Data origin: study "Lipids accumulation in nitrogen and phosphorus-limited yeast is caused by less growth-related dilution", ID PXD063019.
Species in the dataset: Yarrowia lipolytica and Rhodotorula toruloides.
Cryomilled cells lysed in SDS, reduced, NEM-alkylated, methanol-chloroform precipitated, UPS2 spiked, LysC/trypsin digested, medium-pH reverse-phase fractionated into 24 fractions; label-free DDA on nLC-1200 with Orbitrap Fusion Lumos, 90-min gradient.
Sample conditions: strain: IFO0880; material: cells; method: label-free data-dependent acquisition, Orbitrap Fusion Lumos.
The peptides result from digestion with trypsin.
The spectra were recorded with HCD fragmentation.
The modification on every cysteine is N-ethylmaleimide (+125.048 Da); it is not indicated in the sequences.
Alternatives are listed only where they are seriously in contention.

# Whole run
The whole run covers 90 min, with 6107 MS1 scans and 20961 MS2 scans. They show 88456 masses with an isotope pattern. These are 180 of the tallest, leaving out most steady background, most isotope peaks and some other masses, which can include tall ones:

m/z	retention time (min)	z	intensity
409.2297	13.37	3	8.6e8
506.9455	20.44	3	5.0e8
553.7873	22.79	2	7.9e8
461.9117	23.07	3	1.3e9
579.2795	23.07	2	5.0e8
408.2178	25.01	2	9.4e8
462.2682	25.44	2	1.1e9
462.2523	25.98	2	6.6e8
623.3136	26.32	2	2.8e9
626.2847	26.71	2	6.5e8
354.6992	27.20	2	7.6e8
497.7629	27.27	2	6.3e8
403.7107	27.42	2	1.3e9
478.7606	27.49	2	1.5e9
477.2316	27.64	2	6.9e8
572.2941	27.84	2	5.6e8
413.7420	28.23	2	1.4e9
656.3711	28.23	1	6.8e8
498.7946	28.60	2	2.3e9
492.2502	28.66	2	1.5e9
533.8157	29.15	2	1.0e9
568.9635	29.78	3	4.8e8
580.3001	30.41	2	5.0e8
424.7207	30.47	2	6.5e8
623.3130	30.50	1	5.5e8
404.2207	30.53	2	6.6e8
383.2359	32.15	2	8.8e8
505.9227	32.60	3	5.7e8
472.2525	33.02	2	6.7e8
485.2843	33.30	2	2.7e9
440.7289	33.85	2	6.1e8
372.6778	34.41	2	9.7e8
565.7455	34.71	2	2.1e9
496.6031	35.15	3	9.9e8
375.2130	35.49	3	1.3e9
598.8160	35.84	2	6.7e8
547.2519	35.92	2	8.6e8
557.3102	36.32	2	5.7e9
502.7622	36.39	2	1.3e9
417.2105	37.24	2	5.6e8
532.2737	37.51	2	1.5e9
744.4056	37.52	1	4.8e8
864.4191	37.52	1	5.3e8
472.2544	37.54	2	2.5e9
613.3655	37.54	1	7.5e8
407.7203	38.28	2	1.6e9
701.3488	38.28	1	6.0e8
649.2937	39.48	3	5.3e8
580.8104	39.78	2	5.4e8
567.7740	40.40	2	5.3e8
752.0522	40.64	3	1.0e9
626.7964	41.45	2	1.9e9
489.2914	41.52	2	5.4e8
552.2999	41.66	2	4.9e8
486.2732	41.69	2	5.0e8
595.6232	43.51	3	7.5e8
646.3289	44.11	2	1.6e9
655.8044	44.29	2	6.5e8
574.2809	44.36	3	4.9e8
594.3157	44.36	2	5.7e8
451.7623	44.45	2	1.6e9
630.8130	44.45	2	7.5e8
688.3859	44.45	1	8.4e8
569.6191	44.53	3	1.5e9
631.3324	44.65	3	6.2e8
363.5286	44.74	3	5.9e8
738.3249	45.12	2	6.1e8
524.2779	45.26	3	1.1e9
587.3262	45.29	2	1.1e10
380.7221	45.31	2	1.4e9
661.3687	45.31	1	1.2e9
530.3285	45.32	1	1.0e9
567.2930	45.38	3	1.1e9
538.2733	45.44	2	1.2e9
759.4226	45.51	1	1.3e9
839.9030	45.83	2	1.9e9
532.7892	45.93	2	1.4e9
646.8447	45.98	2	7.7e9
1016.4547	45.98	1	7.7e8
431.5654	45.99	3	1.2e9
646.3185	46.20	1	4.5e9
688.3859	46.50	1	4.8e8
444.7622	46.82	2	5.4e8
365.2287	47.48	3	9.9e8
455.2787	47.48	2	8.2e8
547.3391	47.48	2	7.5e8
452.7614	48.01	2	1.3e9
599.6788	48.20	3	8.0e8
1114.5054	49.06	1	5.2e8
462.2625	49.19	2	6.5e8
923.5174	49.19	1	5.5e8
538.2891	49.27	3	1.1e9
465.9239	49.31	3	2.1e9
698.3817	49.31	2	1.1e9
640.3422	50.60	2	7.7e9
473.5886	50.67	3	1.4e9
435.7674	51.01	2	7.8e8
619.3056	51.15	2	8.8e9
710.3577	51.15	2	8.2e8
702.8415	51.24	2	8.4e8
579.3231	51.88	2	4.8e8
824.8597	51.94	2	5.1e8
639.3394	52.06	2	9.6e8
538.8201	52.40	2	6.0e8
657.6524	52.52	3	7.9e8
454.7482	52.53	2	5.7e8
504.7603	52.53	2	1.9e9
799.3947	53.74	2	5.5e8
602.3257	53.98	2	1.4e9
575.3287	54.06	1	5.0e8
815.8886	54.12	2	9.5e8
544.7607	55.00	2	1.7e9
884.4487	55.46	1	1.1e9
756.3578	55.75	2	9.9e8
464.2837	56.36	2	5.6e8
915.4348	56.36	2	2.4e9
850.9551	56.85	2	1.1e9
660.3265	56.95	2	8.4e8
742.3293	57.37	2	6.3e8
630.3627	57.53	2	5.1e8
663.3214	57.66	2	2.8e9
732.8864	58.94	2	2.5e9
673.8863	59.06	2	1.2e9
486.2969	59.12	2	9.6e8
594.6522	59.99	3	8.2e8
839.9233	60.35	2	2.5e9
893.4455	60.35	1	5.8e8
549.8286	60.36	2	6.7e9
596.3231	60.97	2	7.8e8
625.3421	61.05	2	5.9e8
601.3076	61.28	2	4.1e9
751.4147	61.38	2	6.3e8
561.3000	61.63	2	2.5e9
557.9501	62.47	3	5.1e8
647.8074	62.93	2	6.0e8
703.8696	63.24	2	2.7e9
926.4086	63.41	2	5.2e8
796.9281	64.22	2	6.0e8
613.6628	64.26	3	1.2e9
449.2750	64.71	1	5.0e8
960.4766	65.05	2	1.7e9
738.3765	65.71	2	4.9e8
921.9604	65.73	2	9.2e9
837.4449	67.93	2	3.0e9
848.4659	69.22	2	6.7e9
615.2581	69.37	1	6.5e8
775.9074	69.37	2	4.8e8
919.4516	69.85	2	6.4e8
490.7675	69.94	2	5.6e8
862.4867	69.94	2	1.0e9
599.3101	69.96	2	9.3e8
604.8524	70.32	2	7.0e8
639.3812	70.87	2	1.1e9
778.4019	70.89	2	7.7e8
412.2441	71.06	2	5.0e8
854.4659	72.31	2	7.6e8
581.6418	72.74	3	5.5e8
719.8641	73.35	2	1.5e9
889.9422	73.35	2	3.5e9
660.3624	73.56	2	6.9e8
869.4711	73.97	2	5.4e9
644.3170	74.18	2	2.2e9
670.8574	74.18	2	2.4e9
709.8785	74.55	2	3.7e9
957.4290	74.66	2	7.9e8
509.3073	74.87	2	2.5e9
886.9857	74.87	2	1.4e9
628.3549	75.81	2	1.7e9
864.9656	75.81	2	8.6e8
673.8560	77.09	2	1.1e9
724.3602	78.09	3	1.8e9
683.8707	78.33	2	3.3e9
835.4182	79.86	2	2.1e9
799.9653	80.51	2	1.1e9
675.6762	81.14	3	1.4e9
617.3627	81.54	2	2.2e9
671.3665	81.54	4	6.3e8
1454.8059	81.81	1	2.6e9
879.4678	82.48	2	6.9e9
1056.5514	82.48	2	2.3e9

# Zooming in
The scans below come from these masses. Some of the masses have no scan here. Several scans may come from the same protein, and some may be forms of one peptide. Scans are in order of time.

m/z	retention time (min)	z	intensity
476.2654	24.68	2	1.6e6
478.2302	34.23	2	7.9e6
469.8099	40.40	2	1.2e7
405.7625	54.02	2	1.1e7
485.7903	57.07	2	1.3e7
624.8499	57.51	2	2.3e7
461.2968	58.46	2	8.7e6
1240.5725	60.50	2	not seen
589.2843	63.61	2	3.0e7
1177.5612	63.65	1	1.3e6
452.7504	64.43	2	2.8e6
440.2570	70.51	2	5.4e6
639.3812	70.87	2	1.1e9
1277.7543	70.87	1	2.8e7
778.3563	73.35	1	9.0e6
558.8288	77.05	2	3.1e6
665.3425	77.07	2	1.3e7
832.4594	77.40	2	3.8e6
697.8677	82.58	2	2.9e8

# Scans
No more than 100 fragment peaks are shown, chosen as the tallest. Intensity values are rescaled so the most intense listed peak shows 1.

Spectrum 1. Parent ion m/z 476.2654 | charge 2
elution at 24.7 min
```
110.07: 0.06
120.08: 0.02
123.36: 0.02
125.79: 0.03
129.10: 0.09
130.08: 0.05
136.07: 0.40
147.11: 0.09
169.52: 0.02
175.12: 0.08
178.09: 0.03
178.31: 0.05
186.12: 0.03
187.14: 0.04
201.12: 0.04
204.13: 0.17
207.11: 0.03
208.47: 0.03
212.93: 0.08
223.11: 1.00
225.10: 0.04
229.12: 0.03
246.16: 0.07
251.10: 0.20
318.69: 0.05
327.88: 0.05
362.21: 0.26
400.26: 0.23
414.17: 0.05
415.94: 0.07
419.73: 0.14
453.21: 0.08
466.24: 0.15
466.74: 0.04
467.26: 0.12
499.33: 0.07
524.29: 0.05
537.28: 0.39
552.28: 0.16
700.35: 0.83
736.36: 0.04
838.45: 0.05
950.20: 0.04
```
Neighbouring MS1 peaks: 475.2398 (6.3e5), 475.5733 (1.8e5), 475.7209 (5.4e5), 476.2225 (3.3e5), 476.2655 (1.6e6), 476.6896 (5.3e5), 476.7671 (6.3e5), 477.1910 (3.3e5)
Match: LDSHVPVGK
ID confidence: 0.98
Assigned peaks: [(110.07, "Imm-H"), (130.08, "y1-NH3+"), (147.11, "y1+"), (186.12, "y2-H2O+"), (201.12, "a2+"), (204.13, "y2+"), (229.12, "b2+"), (318.69, "y6++"), (362.21, "y7++"), (400.26, "y4+"), (419.73, "y8++"), (453.21, "b4+"), (467.26, "parent-H2O++"), (499.33, "y5+"), (524.29, "a5+"), (552.28, "b5+"), (838.45, "y8+")]
Probable second peptide in the scan: SYYAYQR (2+), giving y1+ 175.12, b2+ 251.10, b3+ 414.17, y3+ 466.24, y4+ 537.28, y5+ 700.35

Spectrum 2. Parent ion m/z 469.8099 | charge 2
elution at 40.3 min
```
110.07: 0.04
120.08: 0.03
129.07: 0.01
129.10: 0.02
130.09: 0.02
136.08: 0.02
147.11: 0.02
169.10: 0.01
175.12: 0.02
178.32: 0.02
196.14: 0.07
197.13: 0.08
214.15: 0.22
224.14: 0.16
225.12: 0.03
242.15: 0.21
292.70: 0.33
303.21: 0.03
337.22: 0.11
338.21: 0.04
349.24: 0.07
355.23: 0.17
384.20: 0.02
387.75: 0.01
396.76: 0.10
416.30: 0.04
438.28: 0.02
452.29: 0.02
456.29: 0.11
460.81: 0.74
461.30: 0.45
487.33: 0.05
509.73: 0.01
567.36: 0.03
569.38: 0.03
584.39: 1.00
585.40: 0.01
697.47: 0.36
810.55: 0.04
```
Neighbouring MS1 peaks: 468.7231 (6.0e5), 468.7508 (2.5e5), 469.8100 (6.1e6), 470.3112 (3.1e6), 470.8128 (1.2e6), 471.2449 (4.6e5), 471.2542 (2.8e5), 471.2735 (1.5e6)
Match: QLLPAIRK
ID confidence: 0.99
Assigned peaks: [(129.10, "y1-H2O+"), (130.09, "y1-NH3+"), (147.11, "y1+"), (169.10, "internal-PA"), (214.15, "a2+"), (224.14, "b2-H2O+"), (225.12, "b2-NH3+"), (242.15, "b2+"), (292.70, "y5++"), (303.21, "y2+"), (337.22, "b3-H2O+"), (338.21, "b3-NH3+"), (349.24, "y6++"), (355.23, "b3+"), (387.75, "b7-H2O++"), (396.76, "b7++"), (416.30, "y3+"), (438.28, "internal-PAIR"), (452.29, "b4+"), (460.81, "parent-H2O++"), (461.30, "parent-NH3++"), (487.33, "y4+"), (567.36, "y5-NH3+"), (584.39, "y5+"), (697.47, "y6+"), (810.55, "y7+")]

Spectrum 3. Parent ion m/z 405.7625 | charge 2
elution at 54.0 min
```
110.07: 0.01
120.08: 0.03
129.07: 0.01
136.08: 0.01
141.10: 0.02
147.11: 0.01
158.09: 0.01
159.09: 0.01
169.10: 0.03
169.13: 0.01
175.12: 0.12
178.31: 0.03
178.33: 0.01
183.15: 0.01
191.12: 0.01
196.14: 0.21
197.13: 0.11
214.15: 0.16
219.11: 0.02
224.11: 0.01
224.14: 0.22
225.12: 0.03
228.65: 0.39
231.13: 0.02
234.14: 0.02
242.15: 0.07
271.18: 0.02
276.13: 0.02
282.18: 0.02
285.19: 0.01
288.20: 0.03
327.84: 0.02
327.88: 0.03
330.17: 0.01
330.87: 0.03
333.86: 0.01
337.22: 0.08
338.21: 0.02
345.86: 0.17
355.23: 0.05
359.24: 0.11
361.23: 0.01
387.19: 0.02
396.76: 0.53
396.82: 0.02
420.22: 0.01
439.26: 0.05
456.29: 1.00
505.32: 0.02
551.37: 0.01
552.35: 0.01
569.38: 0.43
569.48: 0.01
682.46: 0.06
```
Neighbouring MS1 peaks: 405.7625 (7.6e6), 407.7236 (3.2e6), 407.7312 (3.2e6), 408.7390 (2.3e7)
Against scan 2, the neutral mass is about 128.09 Da lighter. The peaks in common include that scan's b2+ and b3+. Shifted by that mass, divided by the ion's charge: scan 2's y2+ to 175.12 (y1+ here), y3+ to 288.20 (y2+ here), y4+ to 359.24 (y3+ here), y5+ to 456.29 (y4+ here), y5++ to 228.65 (y4++ here).
Match: QLLPAIR
ID confidence: 0.95
Assigned peaks: [(141.10, "internal-PA-CO"), (158.09, "y1-NH3+"), (169.10, "internal-PA"), (175.12, "y1+"), (214.15, "a2+"), (224.14, "b2-H2O+"), (225.12, "b2-NH3+"), (228.65, "y4++"), (242.15, "b2+"), (271.18, "y2-NH3+"), (282.18, "internal-LPA"), (285.19, "y5++"), (288.20, "y2+"), (337.22, "b3-H2O+"), (338.21, "b3-NH3+"), (355.23, "b3+"), (359.24, "y3+"), (396.76, "parent-H2O++"), (439.26, "y4-NH3+"), (456.29, "y4+"), (505.32, "b5-H2O+"), (552.35, "y5-NH3+"), (569.38, "y5+"), (682.46, "y6+")]

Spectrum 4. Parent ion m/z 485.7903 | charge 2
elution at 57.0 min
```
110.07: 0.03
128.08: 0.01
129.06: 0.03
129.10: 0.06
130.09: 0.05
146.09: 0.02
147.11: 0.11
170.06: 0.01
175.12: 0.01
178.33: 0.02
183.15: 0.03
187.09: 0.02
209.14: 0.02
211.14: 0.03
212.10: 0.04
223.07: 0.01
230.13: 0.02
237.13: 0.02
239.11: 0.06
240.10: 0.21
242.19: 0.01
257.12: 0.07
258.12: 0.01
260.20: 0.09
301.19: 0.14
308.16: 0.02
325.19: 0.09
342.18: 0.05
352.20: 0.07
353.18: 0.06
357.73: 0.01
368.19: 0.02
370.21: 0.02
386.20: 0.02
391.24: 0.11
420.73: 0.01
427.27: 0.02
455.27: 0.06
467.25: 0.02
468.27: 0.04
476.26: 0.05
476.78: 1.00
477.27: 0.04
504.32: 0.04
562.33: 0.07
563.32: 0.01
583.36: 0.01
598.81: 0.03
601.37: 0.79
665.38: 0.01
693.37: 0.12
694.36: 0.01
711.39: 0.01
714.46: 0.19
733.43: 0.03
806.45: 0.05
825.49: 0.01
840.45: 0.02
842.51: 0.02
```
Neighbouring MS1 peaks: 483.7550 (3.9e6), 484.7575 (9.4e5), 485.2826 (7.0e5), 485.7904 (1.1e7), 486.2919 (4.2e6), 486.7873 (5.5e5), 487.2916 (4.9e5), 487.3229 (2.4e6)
Match: QQIPIMLK
ID confidence: 0.99
Assigned peaks: [(129.10, "y1-H2O+"), (130.09, "y1-NH3+"), (147.11, "y1+"), (183.15, "internal-IP-CO"), (211.14, "internal-IP"), (239.11, "b2-H2O+"), (240.10, "b2-NH3+"), (242.19, "y2-H2O+"), (257.12, "b2+"), (260.20, "y2+"), (301.19, "y5++"), (342.18, "internal-PIM"), (352.20, "b3-H2O+"), (353.18, "b3-NH3+"), (357.73, "y6++"), (370.21, "b3+"), (391.24, "y3+"), (455.27, "internal-IPIM"), (467.25, "b4+"), (476.78, "parent-H2O++"), (477.27, "parent-NH3++"), (504.32, "y4+"), (562.33, "b5-H2O+"), (563.32, "b5-NH3+"), (601.37, "y5+"), (693.37, "b6-H2O+"), (694.36, "b6-NH3+"), (711.39, "b6+"), (714.46, "y6+"), (806.45, "b7-H2O+"), (825.49, "y7-NH3+"), (842.51, "y7+")]

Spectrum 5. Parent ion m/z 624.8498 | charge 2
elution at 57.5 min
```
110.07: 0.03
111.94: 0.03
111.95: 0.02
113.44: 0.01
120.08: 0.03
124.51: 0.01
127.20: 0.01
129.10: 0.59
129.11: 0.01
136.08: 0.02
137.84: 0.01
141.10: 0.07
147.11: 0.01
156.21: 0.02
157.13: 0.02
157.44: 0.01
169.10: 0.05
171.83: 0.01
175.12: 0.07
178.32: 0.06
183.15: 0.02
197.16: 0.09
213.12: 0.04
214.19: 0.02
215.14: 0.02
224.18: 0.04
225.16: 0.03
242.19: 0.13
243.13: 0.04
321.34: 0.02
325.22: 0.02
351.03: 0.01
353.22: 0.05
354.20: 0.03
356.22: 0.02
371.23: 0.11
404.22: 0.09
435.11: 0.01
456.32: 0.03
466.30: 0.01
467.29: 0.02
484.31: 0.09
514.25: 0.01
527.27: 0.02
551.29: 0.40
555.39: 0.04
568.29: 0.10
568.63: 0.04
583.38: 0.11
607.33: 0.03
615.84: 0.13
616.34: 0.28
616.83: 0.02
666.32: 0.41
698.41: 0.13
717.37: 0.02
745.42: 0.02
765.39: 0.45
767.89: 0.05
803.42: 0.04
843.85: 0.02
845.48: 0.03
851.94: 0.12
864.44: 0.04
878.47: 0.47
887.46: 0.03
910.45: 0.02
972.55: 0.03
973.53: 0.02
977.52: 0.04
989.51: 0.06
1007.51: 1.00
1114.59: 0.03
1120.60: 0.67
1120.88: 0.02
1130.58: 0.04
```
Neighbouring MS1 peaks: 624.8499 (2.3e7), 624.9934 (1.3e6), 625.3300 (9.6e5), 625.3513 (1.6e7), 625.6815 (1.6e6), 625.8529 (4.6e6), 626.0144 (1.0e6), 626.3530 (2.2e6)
Match: KLELVDFGATR
ID confidence: 0.99
Assigned peaks: [(120.08, "Imm-F"), (129.11, "Imm-R"), (175.12, "y1+"), (214.19, "a2+"), (215.14, "internal-LE-CO"), (224.18, "b2-H2O+"), (225.16, "b2-NH3+"), (242.19, "b2+"), (243.13, "internal-LE"), (353.22, "b3-H2O+"), (354.20, "b3-NH3+"), (356.22, "internal-LEL"), (371.23, "b3+"), (404.22, "y4+"), (456.32, "a4+"), (466.30, "b4-H2O+"), (467.29, "b4-NH3+"), (484.31, "b4+"), (551.29, "y5+"), (555.39, "a5+"), (583.38, "b5+"), (615.84, "parent-H2O++"), (616.34, "parent-NH3++"), (666.32, "y6+"), (698.41, "b6+"), (765.39, "y7+"), (845.48, "b7+"), (878.47, "y8+"), (973.53, "b9+"), (989.51, "y9-H2O+"), (1007.51, "y9+"), (1120.60, "y10+")]

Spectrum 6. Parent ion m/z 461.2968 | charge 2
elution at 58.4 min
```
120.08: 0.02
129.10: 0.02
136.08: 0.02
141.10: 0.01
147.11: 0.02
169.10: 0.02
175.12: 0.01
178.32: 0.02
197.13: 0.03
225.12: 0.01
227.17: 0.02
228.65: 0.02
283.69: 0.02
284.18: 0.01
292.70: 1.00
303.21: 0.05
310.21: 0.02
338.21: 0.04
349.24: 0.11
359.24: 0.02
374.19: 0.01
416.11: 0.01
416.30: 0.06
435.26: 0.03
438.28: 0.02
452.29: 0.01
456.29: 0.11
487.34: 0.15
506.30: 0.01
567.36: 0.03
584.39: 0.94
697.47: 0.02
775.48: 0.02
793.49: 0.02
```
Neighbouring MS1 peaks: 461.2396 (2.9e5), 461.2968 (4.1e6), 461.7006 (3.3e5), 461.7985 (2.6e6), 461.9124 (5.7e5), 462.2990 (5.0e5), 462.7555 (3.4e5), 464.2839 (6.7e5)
Compared with scan 2, this peptide measures about 17.03 Da lighter. Recurring here: scan 2's y1+, y2+, y3+, y4+, y5+, y5++, y6+ and y6++. Shifted by that mass: that scan's b2+ to 225.12, b3+ to 338.21, b4+ to 435.26.
Match: [-17.0265]-QLLPAIRK
ID confidence: 0.99
Assigned peaks: [(129.10, "y1-H2O+"), (141.10, "internal-PA-CO"), (147.11, "y1+"), (169.10, "internal-PA"), (197.13, "a2+"), (225.12, "b2+"), (227.17, "internal-LL"), (284.18, "y5-NH3++"), (292.70, "y5++"), (303.21, "y2+"), (310.21, "a3+"), (338.21, "b3+"), (349.24, "y6++"), (416.30, "y3+"), (435.26, "b4+"), (438.28, "internal-PAIR"), (452.29, "parent-H2O++"), (487.34, "y4+"), (506.30, "b5+"), (567.36, "y5-NH3+"), (584.39, "y5+"), (697.47, "y6+"), (775.48, "b7+")]

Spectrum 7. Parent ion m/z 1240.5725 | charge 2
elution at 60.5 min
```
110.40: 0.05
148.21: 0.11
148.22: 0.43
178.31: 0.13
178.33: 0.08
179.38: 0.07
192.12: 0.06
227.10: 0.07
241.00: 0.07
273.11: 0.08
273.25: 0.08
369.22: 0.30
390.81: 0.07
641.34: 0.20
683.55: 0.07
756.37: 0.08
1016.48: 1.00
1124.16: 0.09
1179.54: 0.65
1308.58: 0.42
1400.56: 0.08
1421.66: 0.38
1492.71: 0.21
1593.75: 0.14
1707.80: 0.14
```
Match: FVSSSTYNTALEYPYDTGNPPR with an M+1 precursor
ID confidence: 0.90
Assigned peaks: [(369.22, "y3+"), (641.34, "y6+"), (756.37, "y7+"), (1016.48, "y9+"), (1179.54, "y10+"), (1308.58, "y11+"), (1421.66, "y12+"), (1492.71, "y13+"), (1593.75, "y14+"), (1707.80, "y15+")]

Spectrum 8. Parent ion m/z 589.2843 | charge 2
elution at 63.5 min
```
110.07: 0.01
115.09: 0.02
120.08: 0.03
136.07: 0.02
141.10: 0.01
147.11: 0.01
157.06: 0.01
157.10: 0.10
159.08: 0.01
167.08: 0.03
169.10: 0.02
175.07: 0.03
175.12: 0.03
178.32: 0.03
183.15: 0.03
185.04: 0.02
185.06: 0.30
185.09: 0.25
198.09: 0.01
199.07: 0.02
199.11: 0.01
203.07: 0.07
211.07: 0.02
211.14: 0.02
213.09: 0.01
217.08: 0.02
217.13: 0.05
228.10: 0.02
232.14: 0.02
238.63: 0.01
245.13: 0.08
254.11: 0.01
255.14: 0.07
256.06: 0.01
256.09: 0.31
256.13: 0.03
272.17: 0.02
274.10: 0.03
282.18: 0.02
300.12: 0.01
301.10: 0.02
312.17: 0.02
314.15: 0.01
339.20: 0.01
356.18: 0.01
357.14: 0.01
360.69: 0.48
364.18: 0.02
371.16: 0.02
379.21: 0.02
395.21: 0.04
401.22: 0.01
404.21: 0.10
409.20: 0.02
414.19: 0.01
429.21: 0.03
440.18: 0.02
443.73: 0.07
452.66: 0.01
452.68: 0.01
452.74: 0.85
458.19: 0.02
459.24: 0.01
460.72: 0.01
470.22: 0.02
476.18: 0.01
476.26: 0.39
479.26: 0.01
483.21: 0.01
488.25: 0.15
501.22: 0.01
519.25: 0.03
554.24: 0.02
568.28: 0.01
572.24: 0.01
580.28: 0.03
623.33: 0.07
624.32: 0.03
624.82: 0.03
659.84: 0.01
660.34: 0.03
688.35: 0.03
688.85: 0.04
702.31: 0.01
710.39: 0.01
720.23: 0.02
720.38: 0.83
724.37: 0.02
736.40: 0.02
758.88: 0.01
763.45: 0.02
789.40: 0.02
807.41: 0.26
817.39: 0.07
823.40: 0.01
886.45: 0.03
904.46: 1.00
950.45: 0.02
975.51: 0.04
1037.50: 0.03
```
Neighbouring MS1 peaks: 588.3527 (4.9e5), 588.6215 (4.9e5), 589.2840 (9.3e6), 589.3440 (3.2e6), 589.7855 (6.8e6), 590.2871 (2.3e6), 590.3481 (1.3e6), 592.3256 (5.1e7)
Match: DSAPSPFPFGR
ID confidence: 0.99
Assigned peaks: [(120.08, "Imm-F"), (141.10, "internal-AP-CO"), (157.10, "internal-PS-CO"), (159.08, "internal-SA"), (167.08, "internal-PS-H2O"), (169.10, "internal-AP"), (175.07, "a2+"), (175.12, "y1+"), (185.06, "b2-H2O+"), (185.09, "internal-PS"), (203.07, "b2+"), (217.13, "internal-PF-CO"), (232.14, "y2+"), (245.13, "internal-PF"), (256.09, "b3-H2O+"), (256.13, "internal-SAP"), (274.10, "b3+"), (312.17, "y5++"), (360.69, "y6++"), (371.16, "b4+"), (379.21, "y3+"), (395.21, "y7-H2O++"), (404.21, "y7++"), (429.21, "internal-PSPF"), (440.18, "b5-H2O+"), (443.73, "y8-H2O++"), (452.74, "y8++"), (458.19, "b5+"), (459.24, "y4-NH3+"), (476.26, "y4+"), (488.25, "y9++"), (580.28, "parent-H2O++"), (623.33, "y5+"), (702.31, "b7+"), (720.38, "y6+"), (789.40, "y7-H2O+"), (807.41, "y7+"), (886.45, "y8-H2O+"), (904.46, "y8+"), (975.51, "y9+")]

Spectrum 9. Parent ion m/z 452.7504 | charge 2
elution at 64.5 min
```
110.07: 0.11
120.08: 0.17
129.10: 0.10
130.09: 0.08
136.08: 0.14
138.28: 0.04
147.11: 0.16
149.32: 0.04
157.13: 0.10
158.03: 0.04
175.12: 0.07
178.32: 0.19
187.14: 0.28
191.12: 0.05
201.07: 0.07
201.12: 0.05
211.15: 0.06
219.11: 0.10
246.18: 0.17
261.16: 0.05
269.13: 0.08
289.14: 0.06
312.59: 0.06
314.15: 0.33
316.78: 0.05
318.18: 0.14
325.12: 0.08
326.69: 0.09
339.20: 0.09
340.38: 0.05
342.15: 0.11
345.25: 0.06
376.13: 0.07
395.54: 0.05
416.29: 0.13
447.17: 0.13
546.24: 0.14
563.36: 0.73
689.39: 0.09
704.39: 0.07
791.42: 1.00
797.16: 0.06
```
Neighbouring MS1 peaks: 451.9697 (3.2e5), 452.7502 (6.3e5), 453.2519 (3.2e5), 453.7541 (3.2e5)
Match: LCFAVVK
ID confidence: 0.99
Assigned peaks: [(120.08, "Imm-F"), (129.10, "y1-H2O+"), (130.09, "y1-NH3+"), (147.11, "y1+"), (191.12, "internal-FA-CO"), (219.11, "internal-FA"), (246.18, "y2+"), (314.15, "a2+"), (318.18, "internal-FAV"), (342.15, "b2+"), (345.25, "y3+"), (376.13, "internal-CF"), (416.29, "y4+"), (447.17, "internal-CFA"), (546.24, "internal-CFAV"), (563.36, "y5+"), (791.42, "y6+")]

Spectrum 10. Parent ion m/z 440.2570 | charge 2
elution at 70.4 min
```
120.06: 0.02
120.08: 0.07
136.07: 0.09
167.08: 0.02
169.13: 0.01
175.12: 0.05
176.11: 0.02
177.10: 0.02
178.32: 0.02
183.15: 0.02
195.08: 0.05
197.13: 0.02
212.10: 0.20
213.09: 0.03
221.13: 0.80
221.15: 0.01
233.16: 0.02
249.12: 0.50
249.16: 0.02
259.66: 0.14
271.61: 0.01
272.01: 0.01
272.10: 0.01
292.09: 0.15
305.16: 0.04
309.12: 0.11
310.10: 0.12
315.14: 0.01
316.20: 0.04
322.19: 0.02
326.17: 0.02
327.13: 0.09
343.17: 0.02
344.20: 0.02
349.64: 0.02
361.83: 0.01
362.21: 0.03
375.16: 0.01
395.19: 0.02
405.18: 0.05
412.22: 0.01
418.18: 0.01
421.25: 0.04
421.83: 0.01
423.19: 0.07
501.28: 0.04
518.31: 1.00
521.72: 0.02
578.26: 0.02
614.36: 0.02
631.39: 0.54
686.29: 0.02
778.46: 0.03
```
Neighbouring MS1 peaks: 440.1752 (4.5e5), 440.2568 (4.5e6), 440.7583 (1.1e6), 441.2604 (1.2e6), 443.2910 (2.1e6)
Match: TFLPVFR
ID confidence: 0.99
Assigned peaks: [(120.08, "Imm-F"), (169.13, "internal-PV-CO"), (175.12, "y1+"), (197.13, "internal-PV"), (221.13, "a2+"), (249.12, "b2+"), (259.66, "y4++"), (305.16, "y2-NH3+"), (316.20, "y5++"), (322.19, "y2+"), (344.20, "b3-H2O+"), (362.21, "b3+"), (421.25, "y3+"), (501.28, "y4-NH3+"), (518.31, "y4+"), (614.36, "y5-NH3+"), (631.39, "y5+"), (778.46, "y6+")]

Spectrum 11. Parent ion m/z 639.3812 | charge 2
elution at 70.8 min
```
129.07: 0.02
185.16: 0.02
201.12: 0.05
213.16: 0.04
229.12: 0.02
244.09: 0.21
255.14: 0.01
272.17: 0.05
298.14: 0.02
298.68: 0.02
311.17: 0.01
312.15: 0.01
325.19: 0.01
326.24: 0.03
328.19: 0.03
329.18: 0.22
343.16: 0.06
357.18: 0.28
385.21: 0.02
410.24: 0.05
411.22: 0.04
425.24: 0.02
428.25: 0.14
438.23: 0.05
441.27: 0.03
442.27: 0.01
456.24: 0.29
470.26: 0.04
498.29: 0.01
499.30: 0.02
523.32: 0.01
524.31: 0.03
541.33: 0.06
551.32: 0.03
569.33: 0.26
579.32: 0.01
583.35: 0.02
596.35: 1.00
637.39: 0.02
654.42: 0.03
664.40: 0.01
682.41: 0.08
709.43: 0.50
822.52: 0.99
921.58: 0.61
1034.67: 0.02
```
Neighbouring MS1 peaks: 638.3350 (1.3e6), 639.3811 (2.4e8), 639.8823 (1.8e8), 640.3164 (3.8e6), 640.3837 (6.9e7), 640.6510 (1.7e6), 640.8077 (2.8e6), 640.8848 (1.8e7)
Match: GADIVIIPAGVPR
ID confidence: 0.99
Assigned peaks: [(129.07, "b2+"), (185.16, "internal-IV-CO"), (201.12, "internal-DI-CO"), (213.16, "internal-IV"), (229.12, "internal-DI"), (244.09, "b3+"), (255.14, "y2-NH3+"), (272.17, "y2+"), (298.68, "y6++"), (325.19, "internal-PAGV"), (326.24, "internal-IVI"), (328.19, "internal-DIV"), (329.18, "a4+"), (357.18, "b4+"), (428.25, "a5+"), (438.23, "b5-H2O+"), (441.27, "internal-DIVI"), (456.24, "b5+"), (499.30, "y5+"), (541.33, "a6+"), (551.32, "b6-H2O+"), (569.33, "b6+"), (579.32, "y6-NH3+"), (596.35, "y6+"), (654.42, "a7+"), (664.40, "b7-H2O+"), (682.41, "b7+"), (709.43, "y7+"), (822.52, "y8+"), (921.58, "y9+"), (1034.67, "y10+")]

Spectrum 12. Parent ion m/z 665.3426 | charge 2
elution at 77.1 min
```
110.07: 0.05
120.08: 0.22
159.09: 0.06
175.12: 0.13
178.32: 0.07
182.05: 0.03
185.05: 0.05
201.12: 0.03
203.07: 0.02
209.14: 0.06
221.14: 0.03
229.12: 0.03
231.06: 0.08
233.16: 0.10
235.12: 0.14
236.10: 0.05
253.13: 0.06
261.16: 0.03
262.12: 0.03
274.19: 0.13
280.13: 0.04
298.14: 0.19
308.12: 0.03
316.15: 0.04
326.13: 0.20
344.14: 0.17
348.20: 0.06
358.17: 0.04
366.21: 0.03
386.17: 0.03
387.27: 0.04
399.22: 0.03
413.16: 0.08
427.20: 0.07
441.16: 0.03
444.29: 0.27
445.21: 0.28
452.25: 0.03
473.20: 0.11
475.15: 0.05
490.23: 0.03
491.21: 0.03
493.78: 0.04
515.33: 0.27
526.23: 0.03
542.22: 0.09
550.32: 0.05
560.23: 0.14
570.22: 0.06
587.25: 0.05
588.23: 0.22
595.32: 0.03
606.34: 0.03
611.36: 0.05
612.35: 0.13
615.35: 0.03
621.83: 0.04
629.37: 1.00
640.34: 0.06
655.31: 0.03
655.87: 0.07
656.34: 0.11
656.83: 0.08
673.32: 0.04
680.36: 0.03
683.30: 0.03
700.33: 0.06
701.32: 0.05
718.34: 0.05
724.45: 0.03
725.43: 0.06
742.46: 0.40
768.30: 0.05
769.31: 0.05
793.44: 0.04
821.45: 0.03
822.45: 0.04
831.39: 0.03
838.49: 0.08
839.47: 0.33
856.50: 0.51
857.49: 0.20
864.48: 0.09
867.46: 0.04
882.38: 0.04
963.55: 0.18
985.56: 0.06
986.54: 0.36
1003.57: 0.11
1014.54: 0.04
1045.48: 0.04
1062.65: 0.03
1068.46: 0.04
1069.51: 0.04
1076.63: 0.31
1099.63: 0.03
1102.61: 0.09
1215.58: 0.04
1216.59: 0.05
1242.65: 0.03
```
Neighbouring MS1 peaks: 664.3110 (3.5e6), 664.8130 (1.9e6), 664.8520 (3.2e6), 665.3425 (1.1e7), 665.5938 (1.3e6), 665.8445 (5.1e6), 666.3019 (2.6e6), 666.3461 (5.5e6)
Match: DDLFN[-17.0265]INAGIVR
ID confidence: 0.75
Lower-ranked matches: anything else - 0.25
Assigned peaks: [(120.08, "Imm-F"), (175.12, "y1+"), (201.12, "internal-DL-CO"), (203.07, "a2+"), (229.12, "internal-DL"), (231.06, "b2+"), (233.16, "internal-LF-CO"), (261.16, "internal-LF"), (274.19, "y2+"), (316.15, "a3+"), (326.13, "b3-H2O+"), (344.14, "b3+"), (358.17, "internal-LFN[-17.0265]"), (387.27, "y3+"), (444.29, "y4+"), (473.20, "b4-H2O+"), (491.21, "b4+"), (493.78, "y9++"), (515.33, "y5+"), (550.32, "y10++"), (560.23, "a5+"), (570.22, "b5-H2O+"), (588.23, "b5+"), (612.35, "y6-NH3+"), (629.37, "y6+"), (656.34, "parent-H2O++"), (656.83, "parent-NH3++"), (673.32, "a6+"), (683.30, "b6-H2O+"), (701.32, "b6+"), (725.43, "y7-NH3+"), (742.46, "y7+"), (822.45, "y8-NH3+"), (839.47, "y8+"), (986.54, "y9+"), (1099.63, "y10+")]

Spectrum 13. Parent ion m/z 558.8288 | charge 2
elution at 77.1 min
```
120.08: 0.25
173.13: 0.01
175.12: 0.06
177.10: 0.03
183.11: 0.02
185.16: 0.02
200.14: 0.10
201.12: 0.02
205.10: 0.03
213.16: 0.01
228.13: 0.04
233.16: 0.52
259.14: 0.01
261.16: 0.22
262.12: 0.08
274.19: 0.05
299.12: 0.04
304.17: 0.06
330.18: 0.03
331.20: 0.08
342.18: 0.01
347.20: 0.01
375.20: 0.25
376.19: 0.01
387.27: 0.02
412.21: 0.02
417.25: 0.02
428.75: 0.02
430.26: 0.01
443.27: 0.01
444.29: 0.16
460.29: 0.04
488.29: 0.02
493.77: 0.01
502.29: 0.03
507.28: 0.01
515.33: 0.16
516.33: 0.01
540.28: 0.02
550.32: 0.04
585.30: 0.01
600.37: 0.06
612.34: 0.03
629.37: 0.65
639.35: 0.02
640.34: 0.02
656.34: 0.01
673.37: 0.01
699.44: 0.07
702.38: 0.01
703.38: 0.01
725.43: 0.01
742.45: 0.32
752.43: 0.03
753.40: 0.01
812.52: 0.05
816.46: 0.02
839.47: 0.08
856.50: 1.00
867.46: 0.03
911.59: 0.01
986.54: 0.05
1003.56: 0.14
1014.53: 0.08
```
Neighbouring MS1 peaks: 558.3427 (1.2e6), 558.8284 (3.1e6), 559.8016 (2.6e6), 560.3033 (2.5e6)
Match: LFNINAGIVR
ID confidence: 0.99
Assigned peaks: [(120.08, "Imm-F"), (175.12, "y1+"), (185.16, "internal-IV-CO"), (200.14, "internal-NI-CO"), (213.16, "internal-IV"), (228.13, "internal-NI"), (233.16, "a2+"), (261.16, "b2+"), (262.12, "internal-FN"), (274.19, "y2+"), (342.18, "internal-NIN"), (375.20, "b3+"), (387.27, "y3+"), (428.75, "y8++"), (444.29, "y4+"), (460.29, "a4+"), (488.29, "b4+"), (493.77, "y9-NH3++"), (502.29, "y9++"), (515.33, "y5+"), (550.32, "parent-NH3++"), (585.30, "b5-NH3+"), (612.34, "y6-NH3+"), (629.37, "y6+"), (656.34, "b6-NH3+"), (673.37, "b6+"), (725.43, "y7-NH3+"), (742.45, "y7+"), (839.47, "y8-NH3+"), (856.50, "y8+"), (986.54, "y9-NH3+"), (1003.56, "y9+")]

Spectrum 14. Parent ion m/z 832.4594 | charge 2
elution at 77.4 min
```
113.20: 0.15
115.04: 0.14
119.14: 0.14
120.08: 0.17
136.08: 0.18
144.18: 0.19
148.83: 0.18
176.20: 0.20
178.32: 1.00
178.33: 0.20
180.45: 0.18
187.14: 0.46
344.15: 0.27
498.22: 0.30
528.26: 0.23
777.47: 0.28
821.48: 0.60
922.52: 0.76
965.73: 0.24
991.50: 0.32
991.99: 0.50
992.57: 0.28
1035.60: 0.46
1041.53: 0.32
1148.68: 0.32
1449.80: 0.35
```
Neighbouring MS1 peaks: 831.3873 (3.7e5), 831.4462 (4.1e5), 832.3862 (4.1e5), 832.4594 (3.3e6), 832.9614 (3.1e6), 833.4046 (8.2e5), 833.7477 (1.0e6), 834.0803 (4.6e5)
Match: TLGDELLTPTTLYVK
ID confidence: 0.90
Assigned peaks: [(136.08, "Imm-Y"), (187.14, "a2+"), (498.22, "b5-H2O+"), (821.48, "y7+"), (922.52, "y8+"), (1035.60, "y9+"), (1041.53, "b10+"), (1148.68, "y10+"), (1449.80, "y13+")]

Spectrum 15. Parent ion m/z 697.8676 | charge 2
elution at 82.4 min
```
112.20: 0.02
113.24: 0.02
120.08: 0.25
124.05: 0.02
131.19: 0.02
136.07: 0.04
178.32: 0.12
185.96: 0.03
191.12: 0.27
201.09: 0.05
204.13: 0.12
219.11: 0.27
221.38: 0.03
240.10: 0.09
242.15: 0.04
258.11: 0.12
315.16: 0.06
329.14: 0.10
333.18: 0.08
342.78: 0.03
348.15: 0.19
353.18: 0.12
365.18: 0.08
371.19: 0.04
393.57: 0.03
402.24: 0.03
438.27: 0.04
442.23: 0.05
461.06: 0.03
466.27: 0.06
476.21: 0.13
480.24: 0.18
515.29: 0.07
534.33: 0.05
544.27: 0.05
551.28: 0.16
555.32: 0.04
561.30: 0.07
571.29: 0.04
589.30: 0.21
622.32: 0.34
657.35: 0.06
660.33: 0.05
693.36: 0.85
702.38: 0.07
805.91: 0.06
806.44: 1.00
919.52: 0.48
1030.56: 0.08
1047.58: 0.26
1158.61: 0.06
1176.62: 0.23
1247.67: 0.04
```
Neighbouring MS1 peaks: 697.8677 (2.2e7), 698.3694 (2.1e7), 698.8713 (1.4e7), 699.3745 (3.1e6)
Match: FAEQLIAAAFEGK
ID confidence: 0.99
Assigned peaks: [(120.08, "Imm-F"), (191.12, "a2+"), (201.09, "internal-AE"), (204.13, "y2+"), (219.11, "b2+"), (240.10, "internal-EQ-H2O"), (242.15, "internal-QL"), (258.11, "internal-EQ"), (315.16, "y3-H2O+"), (329.14, "internal-AEQ"), (333.18, "y3+"), (348.15, "b3+"), (353.18, "internal-EQL-H2O"), (371.19, "internal-EQL"), (442.23, "internal-AEQL"), (476.21, "b4+"), (480.24, "y4+"), (515.29, "y10-H2O++"), (551.28, "y5+"), (561.30, "a5+"), (571.29, "b5-H2O+"), (589.30, "b5+"), (622.32, "y6+"), (693.36, "y7+"), (702.38, "b6+"), (806.44, "y8+"), (919.52, "y9+"), (1030.56, "y10-NH3+"), (1047.58, "y10+"), (1158.61, "y11-H2O+"), (1176.62, "y11+"), (1247.67, "y12+")]

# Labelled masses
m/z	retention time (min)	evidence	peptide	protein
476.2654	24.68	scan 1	LDSHVPVGK	ABC1 family-domain containing protein (A0A2S9ZZD9)
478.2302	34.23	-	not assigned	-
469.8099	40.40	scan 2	QLLPAIRK	Aminoimidazole ribonucleotide synthetase (A0A0K3CDP7)
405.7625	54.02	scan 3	QLLPAIR	Aminoimidazole ribonucleotide synthetase (A0A0K3CDP7)
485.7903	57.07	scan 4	QQIPIMLK	ABC1 family-domain containing protein (A0A2S9ZZD9)
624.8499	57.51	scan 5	KLELVDFGATR	ABC1 family-domain containing protein (A0A2S9ZZD9)
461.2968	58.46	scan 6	[-17.0265]-QLLPAIRK	Aminoimidazole ribonucleotide synthetase (A0A0K3CDP7)
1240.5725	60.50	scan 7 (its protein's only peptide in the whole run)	FVSSSTYNTALEYPYDTGNPPR with an M+1 precursor	Putative late endosome to vacuole transport-related protein (A0A2T0AEC4) (rests on one peptide)
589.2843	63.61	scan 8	DSAPSPFPFGR	ABC1 family-domain containing protein (A0A2S9ZZD9)
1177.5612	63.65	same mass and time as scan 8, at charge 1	DSAPSPFPFGR	ABC1 family-domain containing protein (A0A2S9ZZD9)
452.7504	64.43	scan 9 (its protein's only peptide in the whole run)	LCFAVVK	PCI domain-containing protein (A0A0K3CJN9) (rests on one peptide)
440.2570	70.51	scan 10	TFLPVFR	Aminoimidazole ribonucleotide synthetase (A0A0K3CDP7)
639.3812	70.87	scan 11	GADIVIIPAGVPR	malate dehydrogenase (A0A2S9ZZA5)
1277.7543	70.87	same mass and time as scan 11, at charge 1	GADIVIIPAGVPR	malate dehydrogenase (A0A2S9ZZA5)
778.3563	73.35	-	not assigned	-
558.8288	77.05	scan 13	LFNINAGIVR	malate dehydrogenase (A0A2S9ZZA5)
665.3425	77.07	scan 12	DDLFN[-17.0265]INAGIVR (uncertain)	malate dehydrogenase (A0A2S9ZZA5), if the peptide is right
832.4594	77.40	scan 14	TLGDELLTPTTLYVK	Aminoimidazole ribonucleotide synthetase (A0A0K3CDP7)
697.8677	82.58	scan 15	FAEQLIAAAFEGK	malate dehydrogenase (A0A2S9ZZA5)

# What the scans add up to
- Scans 1, 4, 5 and 8: 4 peptides of ABC1 family-domain containing protein (AAT19DRAFT_10633, A0A2S9ZZD9). These scans cover residues 294-304, 364-374, 385-392 and 419-427 of its 440 residues.
- Scans 2, 3, 6, 10 and 14: 4 peptides of Aminoimidazole ribonucleotide synthetase (FGENESH: predicted gene_5.449, A0A0K3CDP7). These scans cover residues 659-681 and 717-723 of its 796 residues.
- Scans 11, 13 and 15: 3 peptides of malate dehydrogenase (AAT19DRAFT_10614, A0A2S9ZZA5). These scans cover residues 75-87, 96-105 and 247-259 of its 338 residues. Scan 12 may belong here too.